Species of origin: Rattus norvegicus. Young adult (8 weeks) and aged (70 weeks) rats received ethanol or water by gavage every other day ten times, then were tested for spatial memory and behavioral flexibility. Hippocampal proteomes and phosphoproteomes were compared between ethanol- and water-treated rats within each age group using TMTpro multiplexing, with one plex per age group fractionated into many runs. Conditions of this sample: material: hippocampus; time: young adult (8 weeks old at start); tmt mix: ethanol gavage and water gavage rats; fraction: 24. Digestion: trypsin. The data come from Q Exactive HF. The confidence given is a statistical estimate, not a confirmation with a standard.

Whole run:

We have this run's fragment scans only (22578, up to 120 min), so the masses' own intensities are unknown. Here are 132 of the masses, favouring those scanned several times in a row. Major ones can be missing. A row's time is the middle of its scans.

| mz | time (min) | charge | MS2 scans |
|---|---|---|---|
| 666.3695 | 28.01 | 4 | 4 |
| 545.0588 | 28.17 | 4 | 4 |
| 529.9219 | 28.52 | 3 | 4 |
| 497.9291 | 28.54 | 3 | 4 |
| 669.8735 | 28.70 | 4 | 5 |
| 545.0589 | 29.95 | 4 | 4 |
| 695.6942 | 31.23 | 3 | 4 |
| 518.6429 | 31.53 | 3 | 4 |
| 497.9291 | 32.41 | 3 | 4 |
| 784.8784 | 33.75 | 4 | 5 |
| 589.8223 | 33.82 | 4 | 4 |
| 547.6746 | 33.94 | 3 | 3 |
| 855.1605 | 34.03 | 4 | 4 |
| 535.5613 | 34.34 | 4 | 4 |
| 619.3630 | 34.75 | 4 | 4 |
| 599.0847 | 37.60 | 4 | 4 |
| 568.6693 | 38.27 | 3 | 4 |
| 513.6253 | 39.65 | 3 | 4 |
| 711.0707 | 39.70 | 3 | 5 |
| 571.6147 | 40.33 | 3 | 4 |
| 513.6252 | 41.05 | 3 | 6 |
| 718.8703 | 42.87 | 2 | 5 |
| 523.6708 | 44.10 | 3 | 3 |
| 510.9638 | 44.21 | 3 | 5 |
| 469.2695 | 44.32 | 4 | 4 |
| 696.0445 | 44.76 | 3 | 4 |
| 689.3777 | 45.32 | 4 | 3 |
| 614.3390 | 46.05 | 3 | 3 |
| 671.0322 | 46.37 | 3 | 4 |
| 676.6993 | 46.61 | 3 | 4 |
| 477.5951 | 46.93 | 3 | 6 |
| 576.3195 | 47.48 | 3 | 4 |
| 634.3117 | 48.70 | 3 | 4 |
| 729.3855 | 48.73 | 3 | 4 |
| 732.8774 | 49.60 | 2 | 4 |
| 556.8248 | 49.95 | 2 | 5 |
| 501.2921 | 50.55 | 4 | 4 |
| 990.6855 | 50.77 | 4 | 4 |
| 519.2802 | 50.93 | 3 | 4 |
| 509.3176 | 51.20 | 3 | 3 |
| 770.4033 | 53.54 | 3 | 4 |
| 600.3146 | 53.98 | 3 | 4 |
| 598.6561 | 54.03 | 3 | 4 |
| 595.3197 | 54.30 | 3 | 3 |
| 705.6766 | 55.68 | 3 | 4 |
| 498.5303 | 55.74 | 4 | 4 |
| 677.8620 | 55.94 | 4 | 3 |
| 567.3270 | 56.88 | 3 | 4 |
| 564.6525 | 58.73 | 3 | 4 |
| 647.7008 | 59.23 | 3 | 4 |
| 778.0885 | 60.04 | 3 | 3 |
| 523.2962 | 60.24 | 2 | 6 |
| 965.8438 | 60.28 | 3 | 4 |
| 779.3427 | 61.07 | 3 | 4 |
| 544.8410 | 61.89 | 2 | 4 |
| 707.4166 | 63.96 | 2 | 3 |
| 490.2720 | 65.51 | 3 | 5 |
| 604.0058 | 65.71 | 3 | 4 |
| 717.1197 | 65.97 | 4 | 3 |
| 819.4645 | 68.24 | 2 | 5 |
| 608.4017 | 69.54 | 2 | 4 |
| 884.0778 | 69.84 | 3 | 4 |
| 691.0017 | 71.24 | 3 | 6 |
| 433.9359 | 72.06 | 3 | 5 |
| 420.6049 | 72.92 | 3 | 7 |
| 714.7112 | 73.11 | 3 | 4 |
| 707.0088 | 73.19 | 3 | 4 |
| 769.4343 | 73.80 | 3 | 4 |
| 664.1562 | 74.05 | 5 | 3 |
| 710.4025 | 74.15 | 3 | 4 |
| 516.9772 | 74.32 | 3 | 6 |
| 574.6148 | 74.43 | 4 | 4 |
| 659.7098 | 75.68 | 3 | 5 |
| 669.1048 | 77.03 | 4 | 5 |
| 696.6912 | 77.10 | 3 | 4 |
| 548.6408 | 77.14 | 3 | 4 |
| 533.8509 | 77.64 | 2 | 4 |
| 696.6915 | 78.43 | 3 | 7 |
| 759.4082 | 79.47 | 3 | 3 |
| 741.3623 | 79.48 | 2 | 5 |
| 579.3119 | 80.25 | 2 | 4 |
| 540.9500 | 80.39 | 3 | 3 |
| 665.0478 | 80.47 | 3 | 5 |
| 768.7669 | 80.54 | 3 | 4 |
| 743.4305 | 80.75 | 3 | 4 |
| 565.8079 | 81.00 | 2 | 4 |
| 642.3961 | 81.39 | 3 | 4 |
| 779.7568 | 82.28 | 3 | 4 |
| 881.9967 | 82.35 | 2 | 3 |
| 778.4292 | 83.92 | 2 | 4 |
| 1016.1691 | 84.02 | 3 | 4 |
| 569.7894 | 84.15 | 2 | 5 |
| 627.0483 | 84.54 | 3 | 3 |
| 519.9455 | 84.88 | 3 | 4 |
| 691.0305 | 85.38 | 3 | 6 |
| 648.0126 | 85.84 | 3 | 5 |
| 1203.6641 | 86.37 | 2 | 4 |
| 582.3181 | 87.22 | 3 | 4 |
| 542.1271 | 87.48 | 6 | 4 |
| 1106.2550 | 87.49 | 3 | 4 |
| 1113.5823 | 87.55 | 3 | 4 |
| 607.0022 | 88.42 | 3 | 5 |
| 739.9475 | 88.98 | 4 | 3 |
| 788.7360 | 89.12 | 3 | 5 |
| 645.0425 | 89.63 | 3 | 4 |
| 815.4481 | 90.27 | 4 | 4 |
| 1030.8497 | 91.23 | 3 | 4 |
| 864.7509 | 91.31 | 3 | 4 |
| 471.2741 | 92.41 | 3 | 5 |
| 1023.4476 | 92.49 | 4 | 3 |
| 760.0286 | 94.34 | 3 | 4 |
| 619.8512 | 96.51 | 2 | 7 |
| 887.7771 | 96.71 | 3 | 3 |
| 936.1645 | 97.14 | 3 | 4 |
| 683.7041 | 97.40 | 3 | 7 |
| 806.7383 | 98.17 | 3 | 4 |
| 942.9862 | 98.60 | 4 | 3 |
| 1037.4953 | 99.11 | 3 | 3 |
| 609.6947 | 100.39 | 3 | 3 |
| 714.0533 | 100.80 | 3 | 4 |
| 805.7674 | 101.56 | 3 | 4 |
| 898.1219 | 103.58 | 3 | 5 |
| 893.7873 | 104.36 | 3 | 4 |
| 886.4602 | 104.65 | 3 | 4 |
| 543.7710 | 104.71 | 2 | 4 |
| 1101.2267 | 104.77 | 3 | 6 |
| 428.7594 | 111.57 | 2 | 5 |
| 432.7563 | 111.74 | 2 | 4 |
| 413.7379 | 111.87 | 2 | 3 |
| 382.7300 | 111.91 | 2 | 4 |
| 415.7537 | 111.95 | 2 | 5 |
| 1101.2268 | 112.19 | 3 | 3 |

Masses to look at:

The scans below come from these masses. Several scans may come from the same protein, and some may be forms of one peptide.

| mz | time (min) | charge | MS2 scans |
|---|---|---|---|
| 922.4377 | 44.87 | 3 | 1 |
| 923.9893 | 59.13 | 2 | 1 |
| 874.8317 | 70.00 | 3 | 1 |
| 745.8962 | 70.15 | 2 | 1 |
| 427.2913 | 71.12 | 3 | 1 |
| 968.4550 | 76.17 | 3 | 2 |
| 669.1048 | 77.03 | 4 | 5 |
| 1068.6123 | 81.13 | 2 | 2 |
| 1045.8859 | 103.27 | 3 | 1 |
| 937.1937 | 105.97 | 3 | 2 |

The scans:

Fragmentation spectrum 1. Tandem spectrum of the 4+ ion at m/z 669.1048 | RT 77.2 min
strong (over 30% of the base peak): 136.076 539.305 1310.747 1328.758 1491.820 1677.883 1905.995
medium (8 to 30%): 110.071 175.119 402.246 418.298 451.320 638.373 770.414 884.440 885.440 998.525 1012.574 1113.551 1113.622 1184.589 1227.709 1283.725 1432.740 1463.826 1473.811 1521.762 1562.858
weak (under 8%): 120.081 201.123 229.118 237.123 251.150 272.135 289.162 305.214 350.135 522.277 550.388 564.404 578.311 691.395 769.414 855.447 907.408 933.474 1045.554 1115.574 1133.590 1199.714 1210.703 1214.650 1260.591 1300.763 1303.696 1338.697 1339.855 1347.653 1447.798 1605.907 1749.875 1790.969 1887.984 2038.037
Rank 1: [+304.2071]-LPRPEDTLTYADLDMVHLNR - almost certain, 99%
Peaks accounted for:
Imm-H: 110.071
Imm-Y: 136.076
y1: 175.119
y2-NH3: 272.135
y2: 289.162
whole tag: 305.214
int(YAD): 350.135
y3: 402.246
b1: 418.298
y4-NH3: 522.277
y4: 539.305
y5: 638.373
y6: 769.414
y7: 884.440
b6: 1012.574
b7: 1113.622

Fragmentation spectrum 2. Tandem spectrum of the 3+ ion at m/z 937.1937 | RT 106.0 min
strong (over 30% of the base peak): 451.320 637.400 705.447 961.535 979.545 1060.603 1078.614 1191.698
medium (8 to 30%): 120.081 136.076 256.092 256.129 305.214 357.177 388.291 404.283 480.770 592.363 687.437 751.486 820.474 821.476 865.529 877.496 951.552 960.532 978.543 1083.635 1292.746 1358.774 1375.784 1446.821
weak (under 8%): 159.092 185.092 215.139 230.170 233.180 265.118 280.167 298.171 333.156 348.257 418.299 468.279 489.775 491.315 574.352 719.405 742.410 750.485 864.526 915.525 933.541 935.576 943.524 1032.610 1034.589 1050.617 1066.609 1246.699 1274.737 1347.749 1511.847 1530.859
Rank 1: [+304.2071]-VSTIDGTVITTATYFANLWK[+304.2071] - almost certain, 99%
Peaks accounted for:
Imm-F: 120.081
Imm-Y: 136.076
Imm-W: 159.092
whole tag: 305.214
int(FAN): 333.156
b1: 404.283
y1: 451.320
b2: 491.315
b3-H2O: 574.352
b3: 592.363
y2: 637.400
b4-H2O: 687.437
b4: 705.447
y3: 750.485
b5: 820.474
y4: 864.526
b6: 877.496
b7-H2O: 960.532
b7: 978.543

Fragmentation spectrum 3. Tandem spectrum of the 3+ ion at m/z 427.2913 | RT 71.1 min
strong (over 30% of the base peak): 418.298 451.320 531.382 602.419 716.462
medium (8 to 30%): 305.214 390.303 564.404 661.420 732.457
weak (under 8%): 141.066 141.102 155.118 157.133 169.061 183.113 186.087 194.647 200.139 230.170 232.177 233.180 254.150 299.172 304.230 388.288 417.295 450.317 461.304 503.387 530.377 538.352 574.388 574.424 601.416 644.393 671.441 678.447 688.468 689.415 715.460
Rank 1: [+304.2071]-LLAGAVK[+304.2071] - more likely than not, 75%
Peaks accounted for:
int(AGAV): 299.172
whole tag: 305.214
a1: 390.303
b1: 418.298
y1: 451.320
a2: 503.387
b2: 531.382
a3: 574.424
b3: 602.419
y4-NH3: 661.420
y4: 678.447
y5-NH3: 732.457

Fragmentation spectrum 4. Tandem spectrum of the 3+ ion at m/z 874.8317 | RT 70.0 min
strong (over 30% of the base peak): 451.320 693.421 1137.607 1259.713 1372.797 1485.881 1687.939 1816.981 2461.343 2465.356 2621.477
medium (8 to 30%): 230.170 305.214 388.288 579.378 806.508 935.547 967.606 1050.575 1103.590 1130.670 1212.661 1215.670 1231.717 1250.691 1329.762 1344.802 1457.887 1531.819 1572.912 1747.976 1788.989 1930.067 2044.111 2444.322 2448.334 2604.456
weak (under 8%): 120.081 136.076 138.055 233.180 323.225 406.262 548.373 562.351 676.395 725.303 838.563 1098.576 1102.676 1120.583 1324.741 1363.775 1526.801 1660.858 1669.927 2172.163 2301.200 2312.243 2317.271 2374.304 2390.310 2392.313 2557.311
Rank 1: [+304.2071]-TK[+304.2071]EYELLSDELNQK[+304.2071] - almost certain, 99%
Peaks accounted for:
Imm-Y: 136.076
whole tag: 305.214
b1: 406.262
y1: 451.320
y2-NH3: 562.351
y2: 579.378
y3-NH3: 676.395
y3: 693.421
y4: 806.508
b2: 838.563
y5: 935.547
b3: 967.606
y6: 1050.575
a4: 1102.676
y7-NH3: 1120.583
b4: 1130.670
y7: 1137.607
a5: 1231.717
y8: 1250.691
b5: 1259.713
a6: 1344.802
y9: 1363.775
b6: 1372.797
a7: 1457.887
b7: 1485.881
b8: 1572.912
b9-H2O: 1669.927
b9: 1687.939
a10: 1788.989
b10: 1816.981
b11: 1930.067
b12: 2044.111
b13: 2172.163

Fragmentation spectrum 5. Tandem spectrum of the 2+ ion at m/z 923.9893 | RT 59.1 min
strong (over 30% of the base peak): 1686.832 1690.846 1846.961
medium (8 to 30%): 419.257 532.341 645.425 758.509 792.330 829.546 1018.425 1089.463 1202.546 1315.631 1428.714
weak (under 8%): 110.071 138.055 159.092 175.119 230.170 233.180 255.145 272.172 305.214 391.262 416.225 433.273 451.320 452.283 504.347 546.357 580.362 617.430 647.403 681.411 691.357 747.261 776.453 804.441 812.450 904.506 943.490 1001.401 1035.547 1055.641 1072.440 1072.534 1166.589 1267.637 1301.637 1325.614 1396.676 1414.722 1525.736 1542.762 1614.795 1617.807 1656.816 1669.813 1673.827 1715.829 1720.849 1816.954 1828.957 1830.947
Rank 1: [+304.2071]-NIILAPESC[+57.0215]EGSPR - almost certain, 99%
Peaks accounted for:
y1: 175.119
y2-NH3: 255.145
y2: 272.172
whole tag: 305.214
a1: 391.262
y4: 416.225
b1: 419.257
a2: 504.347
b2: 532.341
a3: 617.430
b3: 645.425
b4: 758.509
y7: 792.330
b5: 829.546
y9-NH3: 1001.401
y9: 1018.425
b7: 1055.641
y10-NH3: 1072.440
y10: 1089.463
y11: 1202.546
y12: 1315.631
b10-NH3: 1414.722
y13: 1428.714
precursor: 1846.961

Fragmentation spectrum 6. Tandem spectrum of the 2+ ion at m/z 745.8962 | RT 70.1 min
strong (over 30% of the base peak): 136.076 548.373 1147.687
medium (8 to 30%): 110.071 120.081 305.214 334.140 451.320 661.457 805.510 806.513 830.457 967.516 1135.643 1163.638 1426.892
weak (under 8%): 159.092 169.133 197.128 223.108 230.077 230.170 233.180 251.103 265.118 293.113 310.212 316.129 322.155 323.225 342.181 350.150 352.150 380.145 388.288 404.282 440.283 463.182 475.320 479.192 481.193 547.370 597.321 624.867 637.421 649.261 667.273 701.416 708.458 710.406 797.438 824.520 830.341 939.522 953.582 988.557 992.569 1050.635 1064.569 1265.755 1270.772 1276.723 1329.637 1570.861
Rank 1: TSYEWYIPK[+304.2071] - almost certain, 98%
Peaks accounted for:
Imm-Y: 136.076
Imm-W: 159.092
whole tag: 305.214
b3-H2O: 334.140
b3: 352.150
int(SYE): 380.145
y1: 451.320
b4-H2O: 463.182
int(YEW): 479.192
b4: 481.193
y2: 548.373
b5-H2O: 649.261
y3: 661.457
b5: 667.273
y4-H2O: 806.513
y4: 824.520
b6: 830.341

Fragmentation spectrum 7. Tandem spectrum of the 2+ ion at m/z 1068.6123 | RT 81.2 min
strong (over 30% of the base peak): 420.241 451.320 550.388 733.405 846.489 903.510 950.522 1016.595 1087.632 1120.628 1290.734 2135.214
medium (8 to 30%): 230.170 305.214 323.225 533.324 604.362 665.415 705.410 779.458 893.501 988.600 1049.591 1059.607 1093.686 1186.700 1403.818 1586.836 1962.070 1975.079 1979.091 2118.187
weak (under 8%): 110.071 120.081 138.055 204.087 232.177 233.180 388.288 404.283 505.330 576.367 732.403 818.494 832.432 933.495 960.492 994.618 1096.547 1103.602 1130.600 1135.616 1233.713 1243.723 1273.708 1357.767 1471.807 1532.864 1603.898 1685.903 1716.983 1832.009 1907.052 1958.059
Rank 1: [+304.2071]-DLAEIGIAVGNNDVK[+304.2071] - almost certain, 99%
Peaks accounted for:
whole tag: 305.214
b1: 420.241
y1: 451.320
a2: 505.330
b2: 533.324
y2: 550.388
a3: 576.367
b3: 604.362
y3: 665.415
a4: 705.410
b4: 733.405
y4: 779.458
a5: 818.494
b5: 846.489
y5: 893.501
b6: 903.510
y6-NH3: 933.495
y6: 950.522
a7: 988.600
b7: 1016.595
y7: 1049.591
precursor-H2O++: 1059.607
b8: 1087.632
y8-NH3: 1103.602
y8: 1120.628
b9: 1186.700
y9: 1233.713
b10: 1243.723
y10-NH3: 1273.708
y10: 1290.734
b11: 1357.767
y11: 1403.818
b12: 1471.807
y12: 1532.864
b13: 1586.836
y13: 1603.898
b14: 1685.903
y14: 1716.983

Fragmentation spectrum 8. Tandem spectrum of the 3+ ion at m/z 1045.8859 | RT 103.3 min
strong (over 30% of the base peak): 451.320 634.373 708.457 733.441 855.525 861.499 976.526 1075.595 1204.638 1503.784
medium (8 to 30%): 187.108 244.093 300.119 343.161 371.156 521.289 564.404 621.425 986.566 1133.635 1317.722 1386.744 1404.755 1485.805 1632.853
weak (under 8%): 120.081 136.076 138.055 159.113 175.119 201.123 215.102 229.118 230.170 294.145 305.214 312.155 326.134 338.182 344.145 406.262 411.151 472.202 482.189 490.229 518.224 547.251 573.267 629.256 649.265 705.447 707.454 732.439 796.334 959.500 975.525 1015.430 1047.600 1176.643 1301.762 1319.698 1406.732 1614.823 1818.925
Rank 1: [+304.2071]-TDLVQDVEISVEPSDAFMFSGLK[+304.2071] - almost certain, 99%
Peaks accounted for:
Imm-F: 120.081
int(SV-CO): 159.113
int(SV): 187.108
int(IS): 201.123
int(DV): 215.102
int(DL): 229.118
int(QD): 244.093
int(PSD): 300.119
whole tag: 305.214
int(DVE-H2O): 326.134
int(VQD): 343.161
int(DVE): 344.145
int(PSDA): 371.156
b1: 406.262
y1: 451.320
int(QDVE): 472.202
int(PSDAF): 518.224
b2: 521.289
y2: 564.404
y3: 621.425
b3: 634.373
int(PSDAFM): 649.265
a4: 705.447
y4: 708.457
b4: 733.441
y5: 855.525
b5: 861.499
b6-NH3: 959.500
b6: 976.526
y6: 986.566
a7: 1047.600
b7: 1075.595
y7: 1133.635
a8: 1176.643
b8: 1204.638
b9: 1317.722
y9: 1319.698
b10-H2O: 1386.744
b10: 1404.755
y10: 1406.732
b11-H2O: 1485.805
y11: 1503.784
b12: 1632.853
y14: 1818.925

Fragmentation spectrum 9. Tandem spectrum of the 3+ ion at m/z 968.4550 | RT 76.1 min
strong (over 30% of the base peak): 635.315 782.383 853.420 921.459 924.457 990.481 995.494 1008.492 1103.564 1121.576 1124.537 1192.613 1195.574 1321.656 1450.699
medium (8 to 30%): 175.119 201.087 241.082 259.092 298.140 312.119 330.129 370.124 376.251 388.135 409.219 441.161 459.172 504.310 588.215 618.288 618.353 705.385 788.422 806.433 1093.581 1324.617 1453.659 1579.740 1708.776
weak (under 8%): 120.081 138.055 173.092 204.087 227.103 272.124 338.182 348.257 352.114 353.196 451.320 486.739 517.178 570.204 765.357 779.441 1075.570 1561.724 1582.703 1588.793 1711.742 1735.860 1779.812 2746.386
Rank 1: [+304.2071]-AQNSTDSLAEEEEAEAAAFPEAYR - almost certain, 99%
Peaks accounted for:
Imm-F: 120.081
int(AE-CO): 173.092
y1: 175.119
int(AE): 201.087
int(PE): 227.103
int(EE-H2O): 241.082
int(EE): 259.092
int(AEA): 272.124
int(PEA): 298.140
int(AEE-H2O): 312.119
int(AEE): 330.129
y2: 338.182
a1: 348.257
int(EEE-H2O): 370.124
b1: 376.251
int(EEE): 388.135
y3: 409.219
int(AEEE): 459.172
b2: 504.310
int(EEEE): 517.178
y5-NH3: 618.288
b3: 618.353
y5: 635.315
b4: 705.385
y6-NH3: 765.357
y6: 782.383
b5-H2O: 788.422
b5: 806.433
y7: 853.420
b6: 921.459
y8: 924.457
b7-H2O: 990.481
y9: 995.494
b7: 1008.492
a8: 1093.581
b8-H2O: 1103.564
b8: 1121.576
y10: 1124.537
b9: 1192.613
y11: 1195.574
b10: 1321.656
y12: 1324.617
b11: 1450.699
y13: 1453.659
b12-H2O: 1561.724
b12: 1579.740
y14: 1582.703
b13: 1708.776
y15: 1711.742
b14: 1779.812

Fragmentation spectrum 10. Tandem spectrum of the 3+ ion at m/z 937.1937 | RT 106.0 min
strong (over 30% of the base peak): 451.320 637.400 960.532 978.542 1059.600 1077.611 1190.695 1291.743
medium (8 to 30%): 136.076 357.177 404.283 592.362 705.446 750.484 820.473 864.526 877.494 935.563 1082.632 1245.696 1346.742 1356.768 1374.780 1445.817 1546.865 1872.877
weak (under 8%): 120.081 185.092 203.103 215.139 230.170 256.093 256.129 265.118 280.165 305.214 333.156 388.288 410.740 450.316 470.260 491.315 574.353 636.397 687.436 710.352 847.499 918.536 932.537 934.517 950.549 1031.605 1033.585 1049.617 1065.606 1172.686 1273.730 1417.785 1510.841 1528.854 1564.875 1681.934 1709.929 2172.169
Same precursor as scan 2 and at about the same time. Recurring here: scan 2's b4, b5, b6, b7, y1, y2, y3 and y4.
Rank 1: [+304.2071]-VSTIDGTVITTATYFANLWK[+304.2071] - almost certain, 99%
Peaks accounted for:
Imm-F: 120.081
Imm-Y: 136.076
int(TT-H2O): 185.092
int(TT): 203.103
int(TI): 215.139
int(TY): 265.118
whole tag: 305.214
int(FAN): 333.156
b1: 404.283
y1: 451.320
b2: 491.315
b3-H2O: 574.353
b3: 592.362
y2: 637.400
b4-H2O: 687.436
b4: 705.446
y3: 750.484
b5: 820.473
y4-NH3: 847.499
y4: 864.526
b6: 877.494
y5-NH3: 918.536
y5: 935.563
a7: 950.549
b7-H2O: 960.532
b7: 978.542
a8: 1049.617
b8-H2O: 1059.600
y6-NH3: 1065.606
b8: 1077.611
y6: 1082.632
b9-H2O: 1172.686
b9: 1190.695
y7: 1245.696
b10-H2O: 1273.730
b10: 1291.743
y8: 1346.742
b11-H2O: 1374.780
y9: 1417.785
b12-H2O: 1445.817
b13-H2O: 1546.865
b13: 1564.875
b14-H2O: 1709.929

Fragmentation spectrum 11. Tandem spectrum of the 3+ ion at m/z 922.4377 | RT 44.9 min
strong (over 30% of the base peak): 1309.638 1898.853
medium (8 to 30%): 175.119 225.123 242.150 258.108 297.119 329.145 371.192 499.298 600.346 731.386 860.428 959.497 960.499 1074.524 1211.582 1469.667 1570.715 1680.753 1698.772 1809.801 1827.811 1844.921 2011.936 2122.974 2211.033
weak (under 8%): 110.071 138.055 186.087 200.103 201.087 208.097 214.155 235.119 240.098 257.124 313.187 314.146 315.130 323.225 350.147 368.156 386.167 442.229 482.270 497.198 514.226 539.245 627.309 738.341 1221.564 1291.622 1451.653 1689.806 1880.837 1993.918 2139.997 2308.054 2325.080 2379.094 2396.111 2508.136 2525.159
Rank 1: LQEANAQLAEQTC[+57.0215]PHDVEMTPVQR - almost certain, 99%
Peaks accounted for:
Imm-H: 110.071
y1: 175.119
a2: 214.155
b2-NH3: 225.123
b2: 242.150
int(ANA): 257.124
int(EAN-H2O): 297.119
int(AQL): 313.187
int(NAQ): 314.146
int(EAN): 315.130
int(QEA): 329.145
int(PHD): 350.147
b3: 371.192
int(EANA): 386.167
b4: 442.229
y4-NH3: 482.270
y4: 499.298
b5-NH3: 539.245
y5: 600.346
b6: 627.309
y6: 731.386
b7-NH3: 738.341
y7: 860.428
y8: 959.497
y9: 1074.524
y10: 1211.582
y14-NH3: 1680.753
y15-NH3: 1809.801
y16-NH3: 1880.837
y17-NH3: 1993.918

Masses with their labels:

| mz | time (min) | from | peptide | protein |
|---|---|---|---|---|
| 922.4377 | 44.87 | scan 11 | LQEANAQLAEQTC[+57.0215]PHDVEMTPVQR | Llgl1 |
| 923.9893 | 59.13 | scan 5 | [+304.2071]-NIILAPESC[+57.0215]EGSPR | a variant or close relative of Llgl1 |
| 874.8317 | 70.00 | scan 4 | [+304.2071]-TK[+304.2071]EYELLSDELNQK[+304.2071] | Kif5b |
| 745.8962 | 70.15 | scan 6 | TSYEWYIPK[+304.2071] | Trappc11 |
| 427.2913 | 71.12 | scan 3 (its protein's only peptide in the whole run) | [+304.2071]-LLAGAVK[+304.2071] (uncertain) | Psme3ip1, if the peptide is right (rests on one peptide) |
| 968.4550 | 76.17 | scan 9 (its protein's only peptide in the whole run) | [+304.2071]-AQNSTDSLAEEEEAEAAAFPEAYR | Begain (rests on one peptide) |
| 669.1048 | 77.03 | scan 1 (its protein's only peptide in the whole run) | [+304.2071]-LPRPEDTLTYADLDMVHLNR | Sirpa (rests on one peptide) |
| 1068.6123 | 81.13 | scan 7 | [+304.2071]-DLAEIGIAVGNNDVK[+304.2071] | Kif5b |
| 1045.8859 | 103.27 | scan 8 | [+304.2071]-TDLVQDVEISVEPSDAFMFSGLK[+304.2071] | Trappc11 |
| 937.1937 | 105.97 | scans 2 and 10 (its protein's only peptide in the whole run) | [+304.2071]-VSTIDGTVITTATYFANLWK[+304.2071] | Cldn10 (rests on one peptide) |

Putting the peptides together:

- Scans 4 and 7: 2 peptides of Kinesin-1 heavy chain (Kif5b, Q2PQA9). These scans cover residues 513-526 and 561-575 of its 963 residues.
- Scans 5 and 11: 2 peptides of Lethal(2) giant larvae protein homolog 1 (Llgl1, Q8K4K5) or of its close relatives.
- Scans 6 and 8: 2 peptides of Trafficking protein particle complex subunit 11 (Trappc11, D3ZHI8). These scans cover residues 70-78 and 1040-1062 of its 1193 residues.